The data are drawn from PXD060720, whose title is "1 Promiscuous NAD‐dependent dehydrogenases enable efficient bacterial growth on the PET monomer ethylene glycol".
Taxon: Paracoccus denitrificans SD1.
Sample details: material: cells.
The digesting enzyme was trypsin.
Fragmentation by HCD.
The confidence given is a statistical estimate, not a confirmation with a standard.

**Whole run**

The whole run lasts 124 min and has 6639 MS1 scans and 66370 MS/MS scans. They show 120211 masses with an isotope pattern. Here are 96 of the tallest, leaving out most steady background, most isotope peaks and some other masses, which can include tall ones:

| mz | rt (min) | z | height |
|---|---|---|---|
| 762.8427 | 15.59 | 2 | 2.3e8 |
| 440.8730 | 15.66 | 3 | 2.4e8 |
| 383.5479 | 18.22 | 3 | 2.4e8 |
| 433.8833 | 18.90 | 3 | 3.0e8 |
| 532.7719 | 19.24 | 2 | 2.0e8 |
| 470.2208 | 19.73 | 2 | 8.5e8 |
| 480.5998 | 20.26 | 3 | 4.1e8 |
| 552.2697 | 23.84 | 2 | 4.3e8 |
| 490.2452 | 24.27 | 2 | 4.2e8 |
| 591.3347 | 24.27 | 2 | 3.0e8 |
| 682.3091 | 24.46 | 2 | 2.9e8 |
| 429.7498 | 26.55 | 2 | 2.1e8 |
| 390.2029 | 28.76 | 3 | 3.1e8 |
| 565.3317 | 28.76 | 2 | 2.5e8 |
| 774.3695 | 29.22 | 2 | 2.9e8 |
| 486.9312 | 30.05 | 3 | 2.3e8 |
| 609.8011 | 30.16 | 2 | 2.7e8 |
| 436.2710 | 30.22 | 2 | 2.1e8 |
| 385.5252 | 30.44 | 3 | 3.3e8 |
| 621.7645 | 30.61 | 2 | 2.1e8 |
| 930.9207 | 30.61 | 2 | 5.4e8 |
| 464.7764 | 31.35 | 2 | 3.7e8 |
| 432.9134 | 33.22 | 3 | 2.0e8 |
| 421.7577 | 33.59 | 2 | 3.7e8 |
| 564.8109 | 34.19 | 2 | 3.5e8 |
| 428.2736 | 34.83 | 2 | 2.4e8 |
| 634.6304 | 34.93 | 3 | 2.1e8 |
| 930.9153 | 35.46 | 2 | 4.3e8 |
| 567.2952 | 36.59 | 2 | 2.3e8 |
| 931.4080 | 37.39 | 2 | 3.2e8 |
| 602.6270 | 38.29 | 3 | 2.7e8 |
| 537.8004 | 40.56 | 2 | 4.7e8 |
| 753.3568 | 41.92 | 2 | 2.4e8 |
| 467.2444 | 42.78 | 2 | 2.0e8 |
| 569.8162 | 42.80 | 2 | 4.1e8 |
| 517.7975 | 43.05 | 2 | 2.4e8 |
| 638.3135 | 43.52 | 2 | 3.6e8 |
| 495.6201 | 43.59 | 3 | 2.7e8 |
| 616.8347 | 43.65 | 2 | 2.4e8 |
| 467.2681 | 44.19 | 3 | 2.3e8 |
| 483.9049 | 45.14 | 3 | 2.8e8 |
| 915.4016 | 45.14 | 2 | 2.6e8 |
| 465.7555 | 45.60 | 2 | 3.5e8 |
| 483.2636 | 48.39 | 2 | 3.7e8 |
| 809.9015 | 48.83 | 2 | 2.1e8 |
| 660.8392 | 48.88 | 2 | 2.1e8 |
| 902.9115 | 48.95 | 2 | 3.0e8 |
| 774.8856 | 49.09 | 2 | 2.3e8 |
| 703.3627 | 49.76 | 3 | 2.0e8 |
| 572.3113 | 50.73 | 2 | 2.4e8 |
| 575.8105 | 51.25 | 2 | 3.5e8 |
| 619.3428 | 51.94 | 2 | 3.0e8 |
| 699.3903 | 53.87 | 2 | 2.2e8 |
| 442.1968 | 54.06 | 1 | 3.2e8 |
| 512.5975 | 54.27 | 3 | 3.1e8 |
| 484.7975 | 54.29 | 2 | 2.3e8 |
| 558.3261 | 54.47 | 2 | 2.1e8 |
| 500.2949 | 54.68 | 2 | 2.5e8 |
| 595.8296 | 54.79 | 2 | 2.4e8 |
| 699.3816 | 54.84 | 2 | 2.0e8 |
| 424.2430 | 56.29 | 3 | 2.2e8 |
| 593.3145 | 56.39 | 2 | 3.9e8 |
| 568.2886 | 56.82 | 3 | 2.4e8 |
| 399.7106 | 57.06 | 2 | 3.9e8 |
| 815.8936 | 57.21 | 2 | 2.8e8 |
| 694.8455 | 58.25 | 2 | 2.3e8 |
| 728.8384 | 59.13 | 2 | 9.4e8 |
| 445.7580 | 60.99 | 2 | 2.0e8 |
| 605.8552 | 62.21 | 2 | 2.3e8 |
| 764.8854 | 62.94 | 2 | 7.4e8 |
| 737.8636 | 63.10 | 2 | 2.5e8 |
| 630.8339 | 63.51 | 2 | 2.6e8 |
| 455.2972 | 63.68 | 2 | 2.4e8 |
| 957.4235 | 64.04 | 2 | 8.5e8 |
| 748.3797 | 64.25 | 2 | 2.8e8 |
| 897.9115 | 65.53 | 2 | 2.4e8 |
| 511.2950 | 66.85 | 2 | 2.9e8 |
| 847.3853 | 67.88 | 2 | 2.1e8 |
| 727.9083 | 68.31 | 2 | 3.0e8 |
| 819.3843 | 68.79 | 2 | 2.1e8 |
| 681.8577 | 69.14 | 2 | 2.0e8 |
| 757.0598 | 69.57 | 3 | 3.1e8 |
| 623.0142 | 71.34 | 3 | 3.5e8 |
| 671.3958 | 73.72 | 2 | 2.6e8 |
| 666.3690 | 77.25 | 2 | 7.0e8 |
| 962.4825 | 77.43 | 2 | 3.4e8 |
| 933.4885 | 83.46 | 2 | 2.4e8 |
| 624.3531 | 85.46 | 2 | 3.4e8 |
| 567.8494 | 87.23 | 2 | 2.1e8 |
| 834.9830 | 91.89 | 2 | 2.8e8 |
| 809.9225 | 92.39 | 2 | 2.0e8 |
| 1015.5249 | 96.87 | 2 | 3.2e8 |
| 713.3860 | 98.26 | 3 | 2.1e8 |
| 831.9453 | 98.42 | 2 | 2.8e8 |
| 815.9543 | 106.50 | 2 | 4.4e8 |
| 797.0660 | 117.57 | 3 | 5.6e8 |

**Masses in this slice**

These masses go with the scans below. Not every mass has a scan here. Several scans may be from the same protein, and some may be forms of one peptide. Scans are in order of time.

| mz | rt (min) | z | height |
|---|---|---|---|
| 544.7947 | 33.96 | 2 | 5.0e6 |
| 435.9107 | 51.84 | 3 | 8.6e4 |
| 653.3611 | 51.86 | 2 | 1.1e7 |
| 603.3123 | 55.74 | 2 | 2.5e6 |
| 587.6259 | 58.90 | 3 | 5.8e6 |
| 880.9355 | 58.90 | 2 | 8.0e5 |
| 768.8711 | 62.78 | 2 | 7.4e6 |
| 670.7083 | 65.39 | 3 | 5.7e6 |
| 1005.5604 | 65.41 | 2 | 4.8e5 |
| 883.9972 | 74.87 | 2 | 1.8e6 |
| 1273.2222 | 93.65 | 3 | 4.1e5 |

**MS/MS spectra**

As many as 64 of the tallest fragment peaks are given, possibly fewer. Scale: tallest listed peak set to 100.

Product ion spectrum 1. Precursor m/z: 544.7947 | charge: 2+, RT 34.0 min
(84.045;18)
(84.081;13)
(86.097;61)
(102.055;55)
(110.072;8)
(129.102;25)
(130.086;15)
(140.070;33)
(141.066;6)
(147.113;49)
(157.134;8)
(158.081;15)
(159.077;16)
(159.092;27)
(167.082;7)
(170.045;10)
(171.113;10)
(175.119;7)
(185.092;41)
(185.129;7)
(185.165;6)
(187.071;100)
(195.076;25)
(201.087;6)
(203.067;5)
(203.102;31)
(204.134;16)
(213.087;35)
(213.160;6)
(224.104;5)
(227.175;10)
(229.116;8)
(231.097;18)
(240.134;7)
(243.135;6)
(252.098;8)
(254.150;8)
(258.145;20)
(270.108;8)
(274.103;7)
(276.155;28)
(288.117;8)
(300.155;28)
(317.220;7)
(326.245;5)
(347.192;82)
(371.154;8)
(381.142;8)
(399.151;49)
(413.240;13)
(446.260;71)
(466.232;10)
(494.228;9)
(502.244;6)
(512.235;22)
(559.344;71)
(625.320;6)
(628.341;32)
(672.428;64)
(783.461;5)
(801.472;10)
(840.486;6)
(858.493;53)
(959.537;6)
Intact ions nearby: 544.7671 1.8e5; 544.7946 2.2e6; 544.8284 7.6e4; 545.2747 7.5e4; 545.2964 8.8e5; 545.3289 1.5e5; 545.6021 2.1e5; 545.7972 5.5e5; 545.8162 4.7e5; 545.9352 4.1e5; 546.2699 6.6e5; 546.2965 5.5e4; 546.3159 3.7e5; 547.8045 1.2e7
Explained peaks:
m/z 147.113: y1
m/z 276.155: y2
m/z 347.192: y3
m/z 446.260: y4
m/z 559.344: y5
m/z 672.428: y6
m/z 801.472: y7
m/z 858.493: y8
m/z 959.537: y9
m/z 231.097: b2
m/z 288.117: b3
m/z 129.102: y1-H2O
m/z 130.086: y1-NH3
m/z 258.145: y2-H2O
m/z 783.461: y7-H2O
m/z 840.486: y8-H2O
m/z 213.087: b2-H2O
m/z 270.108: b3-H2O
m/z 399.151: b4-H2O
m/z 512.235: b5-H2O
m/z 625.320: b6-H2O
m/z 102.055: a1
m/z 203.102: a2
m/z 141.066: TG-H2O internal
m/z 159.077: TG internal
m/z 171.113: VA internal
m/z 185.165: LV-CO internal
m/z 187.071: GE internal
m/z 201.087: AE internal
m/z 213.160: LV internal
m/z 227.175: LL internal
m/z 243.135: EL internal
m/z 300.155: GEL internal
m/z 326.245: LLV internal
m/z 413.240: GELL internal
m/z 84.045: E-H2O immonium
m/z 84.081: K-NH3 immonium
m/z 86.097: L/I immonium
First choice: ETGELLVAEK
P(correct): 0.99
From: Putative dehydrogenase XoxF (xoxF, P29968)

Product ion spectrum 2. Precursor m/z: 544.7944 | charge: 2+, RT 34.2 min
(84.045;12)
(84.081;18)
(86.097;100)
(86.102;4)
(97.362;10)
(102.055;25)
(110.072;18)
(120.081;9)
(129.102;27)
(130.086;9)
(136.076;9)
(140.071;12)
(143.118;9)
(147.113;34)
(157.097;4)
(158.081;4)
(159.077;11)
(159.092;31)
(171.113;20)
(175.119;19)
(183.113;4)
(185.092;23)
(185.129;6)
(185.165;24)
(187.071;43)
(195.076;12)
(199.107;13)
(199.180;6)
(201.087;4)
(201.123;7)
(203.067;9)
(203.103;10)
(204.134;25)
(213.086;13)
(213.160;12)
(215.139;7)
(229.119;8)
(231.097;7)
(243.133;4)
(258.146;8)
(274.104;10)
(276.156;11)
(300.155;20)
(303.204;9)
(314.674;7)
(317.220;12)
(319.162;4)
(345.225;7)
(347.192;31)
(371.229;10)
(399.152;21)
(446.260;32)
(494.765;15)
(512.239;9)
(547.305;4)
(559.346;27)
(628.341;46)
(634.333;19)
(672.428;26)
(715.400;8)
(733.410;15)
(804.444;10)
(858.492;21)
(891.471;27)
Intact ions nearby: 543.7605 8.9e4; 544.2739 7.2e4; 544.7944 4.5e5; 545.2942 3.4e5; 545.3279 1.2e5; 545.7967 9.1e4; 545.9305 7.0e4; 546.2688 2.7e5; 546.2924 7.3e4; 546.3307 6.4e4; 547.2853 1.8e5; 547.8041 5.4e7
The same precursor as scan 1 and at about the same time. Recurring here: that scan's b2, y1, y2, y3, y4, y5, y6 and y8.
Explained peaks:
m/z 147.113: y1
m/z 276.156: y2
m/z 347.192: y3
m/z 446.260: y4
m/z 559.346: y5
m/z 672.428: y6
m/z 858.492: y8
m/z 231.097: b2
m/z 129.102: y1-H2O
m/z 130.086: y1-NH3
m/z 258.146: y2-H2O
m/z 213.086: b2-H2O
m/z 399.152: b4-H2O
m/z 512.239: b5-H2O
m/z 102.055: a1
m/z 203.103: a2
m/z 300.155: GEL internal
m/z 84.045: E-H2O immonium
m/z 84.081: K-NH3 immonium
m/z 86.097: L/I immonium
First choice: ETGELLVAEK
P(correct): 0.99
From: Putative dehydrogenase XoxF (xoxF, P29968)

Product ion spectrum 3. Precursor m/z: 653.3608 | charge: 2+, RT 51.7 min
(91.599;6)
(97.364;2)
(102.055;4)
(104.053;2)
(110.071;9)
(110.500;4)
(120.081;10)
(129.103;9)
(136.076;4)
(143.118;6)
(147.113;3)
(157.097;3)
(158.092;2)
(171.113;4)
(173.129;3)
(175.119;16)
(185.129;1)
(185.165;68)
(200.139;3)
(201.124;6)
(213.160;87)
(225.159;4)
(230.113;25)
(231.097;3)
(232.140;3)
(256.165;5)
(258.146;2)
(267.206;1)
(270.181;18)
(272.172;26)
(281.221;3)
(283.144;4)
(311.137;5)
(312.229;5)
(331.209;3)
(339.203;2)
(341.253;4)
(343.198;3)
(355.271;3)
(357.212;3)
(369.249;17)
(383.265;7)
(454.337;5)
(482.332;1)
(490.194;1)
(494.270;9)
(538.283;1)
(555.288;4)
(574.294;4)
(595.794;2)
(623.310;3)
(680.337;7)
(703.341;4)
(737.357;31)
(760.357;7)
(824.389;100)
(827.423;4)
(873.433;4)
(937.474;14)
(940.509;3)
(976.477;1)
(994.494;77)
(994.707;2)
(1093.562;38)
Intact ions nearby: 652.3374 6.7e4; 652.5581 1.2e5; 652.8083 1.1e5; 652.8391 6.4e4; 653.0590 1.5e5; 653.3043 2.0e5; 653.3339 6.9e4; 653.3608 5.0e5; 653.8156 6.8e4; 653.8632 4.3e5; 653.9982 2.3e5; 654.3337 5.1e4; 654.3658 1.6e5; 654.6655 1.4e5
Explained peaks:
m/z 175.119: y1
m/z 331.209: y3
m/z 494.270: y4
m/z 623.310: y5
m/z 680.337: y6
m/z 737.357: y7
m/z 824.389: y8
m/z 937.474: y9
m/z 994.494: y10
m/z 1093.562: y11
m/z 213.160: b2
m/z 312.229: b3
m/z 369.249: b4
m/z 482.332: b5
m/z 158.092: y1-NH3
m/z 976.477: y10-H2O
m/z 538.283: y11-H2O²⁺
m/z 185.165: a2
m/z 341.253: a4
m/z 454.337: a5
m/z 129.103: VG-CO internal
m/z 143.118: GI-CO internal
m/z 157.097: VG internal
m/z 171.113: GI internal
m/z 173.129: IS-CO internal
m/z 201.124: IS internal
m/z 258.146: GIS internal
m/z 270.181: LVG internal
m/z 357.212: VGIS internal
m/z 383.265: LVGI internal
m/z 102.055: E immonium
m/z 136.076: Y immonium
First choice: VLVGISGGEYGVR
P(correct): 0.99
From: Putative dehydrogenase XoxF (xoxF, P29968)

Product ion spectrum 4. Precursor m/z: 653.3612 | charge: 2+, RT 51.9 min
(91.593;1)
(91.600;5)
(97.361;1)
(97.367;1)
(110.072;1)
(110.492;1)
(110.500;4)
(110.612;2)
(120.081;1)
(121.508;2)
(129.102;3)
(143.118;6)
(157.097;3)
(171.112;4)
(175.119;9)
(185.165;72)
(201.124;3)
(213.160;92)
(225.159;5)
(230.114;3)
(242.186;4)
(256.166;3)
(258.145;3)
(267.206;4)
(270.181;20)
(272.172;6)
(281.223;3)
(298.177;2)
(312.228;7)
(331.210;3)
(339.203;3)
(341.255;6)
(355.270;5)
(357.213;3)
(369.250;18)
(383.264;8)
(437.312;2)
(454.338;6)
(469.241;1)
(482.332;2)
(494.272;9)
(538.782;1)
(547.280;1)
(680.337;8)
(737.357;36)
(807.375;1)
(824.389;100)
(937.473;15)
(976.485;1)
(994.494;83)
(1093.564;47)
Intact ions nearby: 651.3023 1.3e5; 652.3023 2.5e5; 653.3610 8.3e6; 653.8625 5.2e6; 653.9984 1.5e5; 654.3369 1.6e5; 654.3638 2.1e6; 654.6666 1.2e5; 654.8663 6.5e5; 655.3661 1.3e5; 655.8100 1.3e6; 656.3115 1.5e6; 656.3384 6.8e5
Same precursor as scan 3 and at about the same time. Recurring here: that scan's y3, y4, y6, y7, y8, y9, y10 and y11.
Explained peaks:
m/z 175.119: y1
m/z 331.210: y3
m/z 494.272: y4
m/z 680.337: y6
m/z 737.357: y7
m/z 824.389: y8
m/z 937.473: y9
m/z 469.241: y9²⁺
m/z 994.494: y10
m/z 1093.564: y11
m/z 547.280: y11²⁺
m/z 213.160: b2
m/z 312.228: b3
m/z 369.250: b4
m/z 482.332: b5
m/z 976.485: y10-H2O
m/z 185.165: a2
m/z 341.255: a4
m/z 454.338: a5
m/z 129.102: VG-CO internal
m/z 143.118: GI-CO internal
m/z 157.097: VG internal
m/z 171.112: GI internal
m/z 201.124: IS internal
m/z 258.145: GIS internal
m/z 270.181: LVG internal
m/z 357.213: VGIS internal
m/z 383.264: LVGI internal
First choice: VLVGISGGEYGVR
P(correct): 0.99
From: Putative dehydrogenase XoxF (xoxF, P29968)

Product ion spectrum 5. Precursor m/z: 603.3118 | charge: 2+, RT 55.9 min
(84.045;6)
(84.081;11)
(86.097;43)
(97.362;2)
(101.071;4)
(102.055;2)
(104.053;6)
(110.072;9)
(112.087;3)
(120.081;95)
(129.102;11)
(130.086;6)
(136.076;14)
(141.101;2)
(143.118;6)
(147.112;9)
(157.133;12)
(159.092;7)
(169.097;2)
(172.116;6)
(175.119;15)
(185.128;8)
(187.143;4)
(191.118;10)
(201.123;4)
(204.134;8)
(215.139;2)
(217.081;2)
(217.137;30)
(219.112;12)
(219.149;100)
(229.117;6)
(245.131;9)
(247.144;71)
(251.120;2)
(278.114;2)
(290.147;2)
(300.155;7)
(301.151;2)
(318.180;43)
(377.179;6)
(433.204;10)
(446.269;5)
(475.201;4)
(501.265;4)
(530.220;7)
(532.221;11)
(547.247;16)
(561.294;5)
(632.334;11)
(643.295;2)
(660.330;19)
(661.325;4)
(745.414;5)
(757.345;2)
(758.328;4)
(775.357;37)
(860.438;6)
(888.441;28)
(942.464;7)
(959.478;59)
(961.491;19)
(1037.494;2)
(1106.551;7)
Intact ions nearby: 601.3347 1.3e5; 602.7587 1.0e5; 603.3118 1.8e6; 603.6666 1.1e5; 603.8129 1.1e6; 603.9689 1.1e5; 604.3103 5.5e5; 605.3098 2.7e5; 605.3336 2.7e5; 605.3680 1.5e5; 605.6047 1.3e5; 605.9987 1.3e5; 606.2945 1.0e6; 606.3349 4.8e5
Explained peaks:
m/z 147.112: y1
m/z 204.134: y2
m/z 433.204: y4
m/z 547.247: y5
m/z 660.330: y6
m/z 775.357: y7
m/z 959.478: y9
m/z 1106.551: y10
m/z 247.144: b2
m/z 318.180: b3
m/z 888.441: b8
m/z 129.102: y1-H2O
m/z 130.086: y1-NH3
m/z 301.151: y3-NH3
m/z 530.220: y5-NH3
m/z 757.345: y7-H2O
m/z 758.328: y7-NH3
m/z 219.149: a2
m/z 157.133: AL-CO internal
m/z 185.128: AL internal
m/z 191.118: FA-CO internal
m/z 201.123: LD-CO internal
m/z 219.112: FA internal
m/z 229.117: LD internal
m/z 300.155: ALD internal
m/z 84.081: K-NH3 immonium
m/z 86.097: L/I immonium
m/z 120.081: F immonium
First choice: VFALDLNDNGK
P(correct): 0.99
From: Putative dehydrogenase XoxF (xoxF, P29968)

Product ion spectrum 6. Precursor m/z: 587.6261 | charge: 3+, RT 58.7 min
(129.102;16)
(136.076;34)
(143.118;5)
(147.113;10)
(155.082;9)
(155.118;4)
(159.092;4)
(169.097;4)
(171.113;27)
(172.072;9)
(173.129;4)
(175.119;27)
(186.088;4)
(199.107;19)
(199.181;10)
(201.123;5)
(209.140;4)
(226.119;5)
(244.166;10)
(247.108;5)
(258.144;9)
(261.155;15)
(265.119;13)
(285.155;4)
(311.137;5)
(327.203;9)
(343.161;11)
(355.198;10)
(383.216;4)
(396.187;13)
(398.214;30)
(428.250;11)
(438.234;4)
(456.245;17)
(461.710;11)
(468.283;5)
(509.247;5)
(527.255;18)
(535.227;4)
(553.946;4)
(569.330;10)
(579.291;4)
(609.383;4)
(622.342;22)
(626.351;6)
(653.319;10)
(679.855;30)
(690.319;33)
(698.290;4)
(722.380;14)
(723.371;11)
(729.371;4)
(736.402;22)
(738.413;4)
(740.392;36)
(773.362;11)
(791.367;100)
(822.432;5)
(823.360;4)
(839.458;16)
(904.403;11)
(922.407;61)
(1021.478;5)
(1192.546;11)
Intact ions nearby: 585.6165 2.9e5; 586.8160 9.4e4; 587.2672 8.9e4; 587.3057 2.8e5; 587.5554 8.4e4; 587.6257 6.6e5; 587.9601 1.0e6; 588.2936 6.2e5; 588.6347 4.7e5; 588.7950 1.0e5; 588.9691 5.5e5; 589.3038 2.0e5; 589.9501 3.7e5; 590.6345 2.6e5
Explained peaks:
m/z 147.113: y1
m/z 261.155: y3
m/z 398.214: y4
m/z 527.255: y5
m/z 690.319: y6
m/z 791.367: y7
m/z 396.187: y7²⁺
m/z 922.407: y8
m/z 461.710: y8²⁺
m/z 1021.478: y9
m/z 1192.546: y11
m/z 653.319: y12²⁺
m/z 553.946: y16³⁺
m/z 199.107: b2
m/z 343.161: b4
m/z 456.245: b5
m/z 569.330: b6
m/z 626.351: b7
m/z 740.392: b8
m/z 839.458: b9
m/z 129.102: y1-H2O
m/z 509.247: y5-H2O
m/z 773.362: y7-H2O
m/z 904.403: y8-H2O
m/z 438.234: b5-H2O
m/z 722.380: b8-H2O
m/z 723.371: b8-NH3
m/z 822.432: b9-NH3
m/z 171.113: a2
m/z 258.144: a3
m/z 428.250: a5
m/z 172.072: GN internal
m/z 247.108: TY-H2O internal
m/z 265.119: TY internal
m/z 285.155: IGN internal
m/z 355.198: PSGI internal
m/z 468.283: PSGII internal
m/z 136.076: Y immonium
First choice: TPSGIIGNVMTYEHGGK
P(correct): 0.99
From: Putative dehydrogenase XoxF (xoxF, P29968)

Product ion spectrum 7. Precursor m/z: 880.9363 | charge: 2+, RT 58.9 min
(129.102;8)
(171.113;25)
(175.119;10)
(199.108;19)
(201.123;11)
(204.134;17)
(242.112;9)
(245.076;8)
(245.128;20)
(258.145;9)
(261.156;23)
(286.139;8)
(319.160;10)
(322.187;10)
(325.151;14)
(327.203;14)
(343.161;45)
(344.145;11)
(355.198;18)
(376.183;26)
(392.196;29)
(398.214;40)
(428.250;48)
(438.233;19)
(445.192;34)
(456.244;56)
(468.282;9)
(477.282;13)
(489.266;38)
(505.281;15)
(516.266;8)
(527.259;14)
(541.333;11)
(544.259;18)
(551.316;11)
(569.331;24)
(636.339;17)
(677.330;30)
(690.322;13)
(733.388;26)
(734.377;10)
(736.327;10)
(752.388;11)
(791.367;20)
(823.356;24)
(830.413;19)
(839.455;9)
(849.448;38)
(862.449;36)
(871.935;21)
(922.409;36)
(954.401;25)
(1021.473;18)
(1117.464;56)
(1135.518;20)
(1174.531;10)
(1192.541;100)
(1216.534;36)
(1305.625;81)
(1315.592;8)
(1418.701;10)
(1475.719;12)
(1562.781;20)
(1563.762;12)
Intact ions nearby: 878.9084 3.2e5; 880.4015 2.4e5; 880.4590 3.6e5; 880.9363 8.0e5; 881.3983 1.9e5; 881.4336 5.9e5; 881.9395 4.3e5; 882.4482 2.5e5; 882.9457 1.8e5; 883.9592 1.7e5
Same neutral mass as scan 6, in a different charge state and at about the same time. Shared peaks include scan 6's y3, y4, y5, y6, y7, y8, y9 and y11.
Explained peaks:
m/z 204.134: y2
m/z 261.156: y3
m/z 398.214: y4
m/z 527.259: y5
m/z 690.322: y6
m/z 791.367: y7
m/z 922.409: y8
m/z 1021.473: y9
m/z 1135.518: y10
m/z 1192.541: y11
m/z 1305.625: y12
m/z 1418.701: y13
m/z 1475.719: y14
m/z 830.413: y16²⁺
m/z 199.108: b2
m/z 286.139: b3
m/z 343.161: b4
m/z 456.244: b5
m/z 569.331: b6
m/z 839.455: b9
m/z 129.102: y1-H2O
m/z 1174.531: y11-H2O
m/z 325.151: b4-H2O
m/z 438.233: b5-H2O
m/z 551.316: b6-H2O
m/z 171.113: a2
m/z 258.145: a3
m/z 428.250: a5
m/z 541.333: a6
m/z 871.935: prec-H2O²⁺
m/z 242.112: PSG internal
m/z 355.198: PSGI internal
m/z 468.282: PSGII internal
First choice: TPSGIIGNVMTYEHGGK
P(correct): 0.99
From: Putative dehydrogenase XoxF (xoxF, P29968)

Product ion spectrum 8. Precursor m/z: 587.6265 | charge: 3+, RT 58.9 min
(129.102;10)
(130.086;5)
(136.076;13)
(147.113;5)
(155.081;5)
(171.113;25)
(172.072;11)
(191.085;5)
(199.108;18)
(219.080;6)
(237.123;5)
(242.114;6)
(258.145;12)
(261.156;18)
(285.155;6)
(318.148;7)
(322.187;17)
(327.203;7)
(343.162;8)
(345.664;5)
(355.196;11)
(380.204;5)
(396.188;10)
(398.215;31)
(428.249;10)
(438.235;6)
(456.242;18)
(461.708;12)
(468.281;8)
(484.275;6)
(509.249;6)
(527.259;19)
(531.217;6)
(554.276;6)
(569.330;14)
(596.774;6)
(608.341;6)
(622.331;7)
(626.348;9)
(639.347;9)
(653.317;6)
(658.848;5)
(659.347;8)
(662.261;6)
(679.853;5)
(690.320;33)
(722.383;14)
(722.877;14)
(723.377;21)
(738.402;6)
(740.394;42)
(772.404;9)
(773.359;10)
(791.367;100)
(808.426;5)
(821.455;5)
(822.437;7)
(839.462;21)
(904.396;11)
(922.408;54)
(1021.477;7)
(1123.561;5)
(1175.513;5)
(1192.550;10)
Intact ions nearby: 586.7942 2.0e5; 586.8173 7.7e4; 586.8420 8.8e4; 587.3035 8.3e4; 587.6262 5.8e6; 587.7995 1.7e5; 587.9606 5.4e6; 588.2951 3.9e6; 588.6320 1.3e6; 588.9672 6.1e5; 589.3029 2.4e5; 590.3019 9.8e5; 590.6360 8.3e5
Same neutral mass as scan 7, in a different charge state and at about the same time. The peaks in common include scan 7's y3, y4, y5, y6, y7, y8, y9 and y11.
Explained peaks:
m/z 147.113: y1
m/z 261.156: y3
m/z 398.215: y4
m/z 527.259: y5
m/z 690.320: y6
m/z 345.664: y6²⁺
m/z 791.367: y7
m/z 396.188: y7²⁺
m/z 922.408: y8
m/z 461.708: y8²⁺
m/z 1021.477: y9
m/z 1192.550: y11
m/z 596.774: y11²⁺
m/z 653.317: y12²⁺
m/z 199.108: b2
m/z 343.162: b4
m/z 456.242: b5
m/z 569.330: b6
m/z 626.348: b7
m/z 740.394: b8
m/z 839.462: b9
m/z 129.102: y1-H2O
m/z 130.086: y1-NH3
m/z 380.204: y4-H2O
m/z 509.249: y5-H2O
m/z 773.359: y7-H2O
m/z 904.396: y8-H2O
m/z 1175.513: y11-NH3
m/z 438.235: b5-H2O
m/z 608.341: b7-H2O
m/z 722.383: b8-H2O
m/z 821.455: b9-H2O
m/z 822.437: b9-NH3
m/z 171.113: a2
m/z 258.145: a3
m/z 428.249: a5
m/z 172.072: GN internal
m/z 242.114: PSG internal
m/z 285.155: IGN internal
m/z 355.196: PSGI internal
m/z 468.281: PSGII internal
m/z 531.217: TYEH internal
m/z 136.076: Y immonium
First choice: TPSGIIGNVMTYEHGGK
P(correct): 0.98
From: Putative dehydrogenase XoxF (xoxF, P29968)

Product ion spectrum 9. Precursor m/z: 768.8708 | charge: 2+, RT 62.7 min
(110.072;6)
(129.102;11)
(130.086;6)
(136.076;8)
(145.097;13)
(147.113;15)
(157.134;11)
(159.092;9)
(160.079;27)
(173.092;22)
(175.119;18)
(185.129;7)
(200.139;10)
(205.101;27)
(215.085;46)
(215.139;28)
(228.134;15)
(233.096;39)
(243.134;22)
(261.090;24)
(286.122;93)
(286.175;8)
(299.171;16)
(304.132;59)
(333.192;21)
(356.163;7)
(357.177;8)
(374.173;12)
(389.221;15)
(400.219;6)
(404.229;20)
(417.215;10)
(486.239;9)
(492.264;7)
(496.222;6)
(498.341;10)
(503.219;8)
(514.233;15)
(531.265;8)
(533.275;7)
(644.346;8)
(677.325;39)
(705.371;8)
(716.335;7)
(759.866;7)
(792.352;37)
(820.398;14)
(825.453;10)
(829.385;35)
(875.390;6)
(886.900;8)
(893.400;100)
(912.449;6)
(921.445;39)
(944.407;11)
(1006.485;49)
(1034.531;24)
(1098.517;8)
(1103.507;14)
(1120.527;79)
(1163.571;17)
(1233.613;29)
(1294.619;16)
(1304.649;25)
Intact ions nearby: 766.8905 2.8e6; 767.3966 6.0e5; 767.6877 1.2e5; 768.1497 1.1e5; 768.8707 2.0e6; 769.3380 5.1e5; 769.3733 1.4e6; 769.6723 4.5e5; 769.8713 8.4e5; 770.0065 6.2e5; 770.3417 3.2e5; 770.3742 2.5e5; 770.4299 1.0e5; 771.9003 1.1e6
Explained peaks:
m/z 147.113: y1
m/z 333.192: y2
m/z 404.229: y3
m/z 533.275: y4
m/z 677.325: y6
m/z 792.352: y7
m/z 893.400: y8
m/z 1006.485: y9
m/z 1120.527: y10
m/z 1233.613: y11
m/z 1304.649: y12
m/z 233.096: b2
m/z 304.132: b3
m/z 417.215: b4
m/z 531.265: b5
m/z 644.346: b6
m/z 129.102: y1-H2O
m/z 130.086: y1-NH3
m/z 875.390: y8-H2O
m/z 1103.507: y10-NH3
m/z 215.085: b2-H2O
m/z 286.122: b3-H2O
m/z 514.233: b5-NH3
m/z 205.101: a2
m/z 389.221: a4
m/z 759.866: prec-H2O²⁺
m/z 145.097: TA-CO internal
m/z 157.134: AL-CO internal
m/z 173.092: TA internal
m/z 185.129: AL internal
m/z 200.139: LN-CO internal
m/z 215.139: LT internal
m/z 228.134: LN internal
m/z 286.175: TAL internal
m/z 299.171: ALN internal
m/z 400.219: TALN internal
m/z 159.092: W immonium
First choice: MTALNLTDGSEAWK
P(correct): 0.99
From: Putative dehydrogenase XoxF (xoxF, P29968)

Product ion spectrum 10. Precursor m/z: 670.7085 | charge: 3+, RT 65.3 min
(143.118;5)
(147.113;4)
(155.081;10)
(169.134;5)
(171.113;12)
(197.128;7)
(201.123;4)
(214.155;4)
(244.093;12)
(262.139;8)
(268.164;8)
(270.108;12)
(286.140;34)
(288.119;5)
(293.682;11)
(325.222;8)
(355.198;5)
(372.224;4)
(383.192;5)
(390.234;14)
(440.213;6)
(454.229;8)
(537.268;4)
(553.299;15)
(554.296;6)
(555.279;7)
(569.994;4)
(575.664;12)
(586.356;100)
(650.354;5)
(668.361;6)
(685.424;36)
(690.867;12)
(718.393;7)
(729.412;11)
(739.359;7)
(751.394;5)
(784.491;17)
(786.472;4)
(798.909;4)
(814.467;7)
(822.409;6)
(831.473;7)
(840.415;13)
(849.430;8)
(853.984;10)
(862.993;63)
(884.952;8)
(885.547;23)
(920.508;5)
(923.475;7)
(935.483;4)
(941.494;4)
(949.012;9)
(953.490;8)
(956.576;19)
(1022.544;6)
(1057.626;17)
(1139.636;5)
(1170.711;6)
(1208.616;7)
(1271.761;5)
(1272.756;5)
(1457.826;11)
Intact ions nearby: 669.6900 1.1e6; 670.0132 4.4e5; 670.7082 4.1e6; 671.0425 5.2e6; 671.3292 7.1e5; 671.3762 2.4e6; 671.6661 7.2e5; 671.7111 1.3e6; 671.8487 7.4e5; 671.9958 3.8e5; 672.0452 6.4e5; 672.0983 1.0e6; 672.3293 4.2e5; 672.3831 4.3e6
Explained peaks:
m/z 147.113: y1
m/z 262.139: y2
m/z 390.234: y3
m/z 586.356: y5
m/z 293.682: y5²⁺
m/z 685.424: y6
m/z 784.491: y7
m/z 885.547: y8
m/z 956.576: y9
m/z 1057.626: y10
m/z 1170.711: y11
m/z 1271.761: y12
m/z 1457.826: y14
m/z 729.412: y14²⁺
m/z 814.467: y16²⁺
m/z 862.993: y17²⁺
m/z 575.664: y17³⁺
m/z 920.508: y18²⁺
m/z 949.012: y19²⁺
m/z 171.113: b2
m/z 286.140: b3
m/z 383.192: b4
m/z 440.213: b5
m/z 553.299: b6
m/z 739.359: b8
m/z 840.415: b9
m/z 953.490: b10
m/z 372.224: y3-H2O
m/z 853.984: y17-H2O²⁺
m/z 935.483: b10-H2O
m/z 1208.616: b13-H2O
m/z 143.118: a2
m/z 355.198: a4
m/z 155.081: PG internal
m/z 169.134: VP-CO internal
m/z 197.128: VP internal
m/z 201.123: TV internal
m/z 268.164: PGI internal
m/z 270.108: GDP internal
m/z 288.119: GET internal
m/z 325.222: PVK internal
m/z 454.229: PGIGE internal
m/z 555.279: PGIGET internal
m/z 1272.756: y12+i
First choice: IGDPGIGETLTATVVPVKDK
P(correct): 0.99
From: Putative dehydrogenase XoxF (xoxF, P29968)

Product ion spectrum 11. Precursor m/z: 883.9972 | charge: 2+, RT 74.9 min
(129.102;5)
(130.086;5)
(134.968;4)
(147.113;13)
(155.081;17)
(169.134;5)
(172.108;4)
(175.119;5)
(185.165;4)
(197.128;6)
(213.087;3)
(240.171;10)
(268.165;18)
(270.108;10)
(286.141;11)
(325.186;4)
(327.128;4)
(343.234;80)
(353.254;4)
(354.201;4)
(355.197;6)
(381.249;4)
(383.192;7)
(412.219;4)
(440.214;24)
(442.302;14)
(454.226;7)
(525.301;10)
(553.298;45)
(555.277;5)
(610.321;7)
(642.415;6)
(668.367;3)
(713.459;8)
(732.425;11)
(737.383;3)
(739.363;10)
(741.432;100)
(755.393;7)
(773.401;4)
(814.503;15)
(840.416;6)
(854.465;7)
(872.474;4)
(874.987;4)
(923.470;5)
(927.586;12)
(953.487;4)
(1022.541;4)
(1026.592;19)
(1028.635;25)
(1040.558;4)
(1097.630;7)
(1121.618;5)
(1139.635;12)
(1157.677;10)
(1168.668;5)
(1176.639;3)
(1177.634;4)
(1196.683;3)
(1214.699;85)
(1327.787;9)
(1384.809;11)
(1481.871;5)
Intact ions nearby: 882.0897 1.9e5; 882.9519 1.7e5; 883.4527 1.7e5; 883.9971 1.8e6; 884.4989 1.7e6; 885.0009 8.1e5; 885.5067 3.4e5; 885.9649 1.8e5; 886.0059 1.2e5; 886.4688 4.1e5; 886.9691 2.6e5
Compared with scan 10, the neutral mass is about 243.12 Da lighter. The peaks in common include that scan's b3, b4, b5, b6, b8, b9, b10 and y1. Shifted by that mass: that scan's y5 to 343.234 (y3 here), y6 to 442.302 (y4 here), y8 to 642.415 (y6 here), y9 to 713.459 (y7 here), y10 to 814.503 (y8 here).
Explained peaks:
m/z 147.113: y1
m/z 343.234: y3
m/z 442.302: y4
m/z 642.415: y6
m/z 713.459: y7
m/z 814.503: y8
m/z 927.586: y9
m/z 1028.635: y10
m/z 1157.677: y11
m/z 1214.699: y12
m/z 1327.787: y13
m/z 1384.809: y14
m/z 741.432: y15²⁺
m/z 286.141: b3
m/z 383.192: b4
m/z 440.214: b5
m/z 553.298: b6
m/z 610.321: b7
m/z 739.363: b8
m/z 840.416: b9
m/z 953.487: b10
m/z 129.102: y1-H2O
m/z 130.086: y1-NH3
m/z 1196.683: y12-H2O
m/z 732.425: y15-H2O²⁺
m/z 355.197: a4
m/z 412.219: a5
m/z 525.301: a6
m/z 874.987: prec-H2O²⁺
m/z 155.081: PG internal
m/z 169.134: VP-CO internal
m/z 197.128: VP internal
m/z 213.087: DP internal
m/z 268.165: PGI internal
m/z 270.108: GDP internal
m/z 325.186: PGIG internal
m/z 327.128: GDPG internal
m/z 454.226: PGIGE internal
m/z 555.277: PGIGET internal
First choice: IGDPGIGETLTATVVPVK
P(correct): 0.99
From: Putative dehydrogenase XoxF (xoxF, P29968)

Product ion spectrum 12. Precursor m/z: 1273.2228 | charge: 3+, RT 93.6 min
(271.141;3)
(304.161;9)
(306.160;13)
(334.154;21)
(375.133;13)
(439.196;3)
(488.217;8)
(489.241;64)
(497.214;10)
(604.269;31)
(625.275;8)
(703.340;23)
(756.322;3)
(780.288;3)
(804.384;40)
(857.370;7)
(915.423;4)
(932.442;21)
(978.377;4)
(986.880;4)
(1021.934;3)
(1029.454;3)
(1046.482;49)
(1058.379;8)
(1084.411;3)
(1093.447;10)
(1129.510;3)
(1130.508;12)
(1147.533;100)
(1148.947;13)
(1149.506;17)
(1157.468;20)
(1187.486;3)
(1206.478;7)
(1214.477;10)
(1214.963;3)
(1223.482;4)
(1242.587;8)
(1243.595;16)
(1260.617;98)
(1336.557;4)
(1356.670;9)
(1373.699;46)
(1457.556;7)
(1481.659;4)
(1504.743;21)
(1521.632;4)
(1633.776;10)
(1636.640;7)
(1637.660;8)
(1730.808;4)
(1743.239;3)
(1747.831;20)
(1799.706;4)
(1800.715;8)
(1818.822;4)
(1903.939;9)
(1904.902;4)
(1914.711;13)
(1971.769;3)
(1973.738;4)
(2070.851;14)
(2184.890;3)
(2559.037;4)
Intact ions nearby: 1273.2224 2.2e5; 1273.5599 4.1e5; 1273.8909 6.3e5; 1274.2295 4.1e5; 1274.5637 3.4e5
Explained peaks:
m/z 304.161: y2
m/z 489.241: y4
m/z 604.269: y5
m/z 703.340: y6
m/z 804.384: y7
m/z 932.442: y8
m/z 1046.482: y9
m/z 1147.533: y10
m/z 1260.617: y11
m/z 1373.699: y12
m/z 1504.743: y13
m/z 1633.776: y14
m/z 1747.831: y15
m/z 1903.939: y17
m/z 334.154: b2
m/z 497.214: b3
m/z 625.275: b4
m/z 756.322: b5
m/z 857.370: b6
m/z 1521.632: b11
m/z 1636.640: b12
m/z 1799.706: b13
m/z 1914.711: b14
m/z 1971.769: b15
m/z 2070.851: b16
m/z 2184.890: b17
m/z 1157.468: b18²⁺
m/z 915.423: y8-NH3
m/z 1029.454: y9-NH3
m/z 1129.510: y10-H2O
m/z 1130.508: y10-NH3
m/z 1242.587: y11-H2O
m/z 1243.595: y11-NH3
m/z 1356.670: y12-NH3
m/z 1730.808: y15-NH3
m/z 1084.411: b17-NH3²⁺
m/z 1148.947: b18-NH3²⁺
m/z 1214.477: b19-NH3²⁺
m/z 306.160: a2
m/z 271.141: GVN internal
m/z 375.133: NEM internal
m/z 439.196: FYQ internal
m/z 488.217: NEMI internal
m/z 1800.715: b13+i
First choice: WFYQMTPHDEWDYDGVNEMILTNQTVDGQER
P(correct): 0.99
From: Putative dehydrogenase XoxF (xoxF, P29968)

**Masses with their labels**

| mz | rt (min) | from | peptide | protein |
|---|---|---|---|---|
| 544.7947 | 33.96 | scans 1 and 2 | ETGELLVAEK | xoxF |
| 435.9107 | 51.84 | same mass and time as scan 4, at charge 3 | VLVGISGGEYGVR | xoxF |
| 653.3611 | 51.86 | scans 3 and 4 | VLVGISGGEYGVR | xoxF |
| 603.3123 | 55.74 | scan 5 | VFALDLNDNGK | xoxF |
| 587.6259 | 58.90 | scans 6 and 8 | TPSGIIGNVMTYEHGGK | xoxF |
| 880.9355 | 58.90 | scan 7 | TPSGIIGNVMTYEHGGK | xoxF |
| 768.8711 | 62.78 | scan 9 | MTALNLTDGSEAWK | xoxF |
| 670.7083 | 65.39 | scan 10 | IGDPGIGETLTATVVPVKDK | xoxF |
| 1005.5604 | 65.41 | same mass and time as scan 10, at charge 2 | IGDPGIGETLTATVVPVKDK | xoxF |
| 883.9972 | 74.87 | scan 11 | IGDPGIGETLTATVVPVK | xoxF |
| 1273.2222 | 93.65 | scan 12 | WFYQMTPHDEWDYDGVNEMILTNQTVDGQER | xoxF |

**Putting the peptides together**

- Scans 1, 2, 3, 4, 5, 6, 7, 8, 9, 10, 11 and 12: 8 peptides of Putative dehydrogenase XoxF (xoxF, P29968). These scans cover residues 96-106, 164-196, 199-212, 307-337, 355-364 and 530-546 of its 600 residues.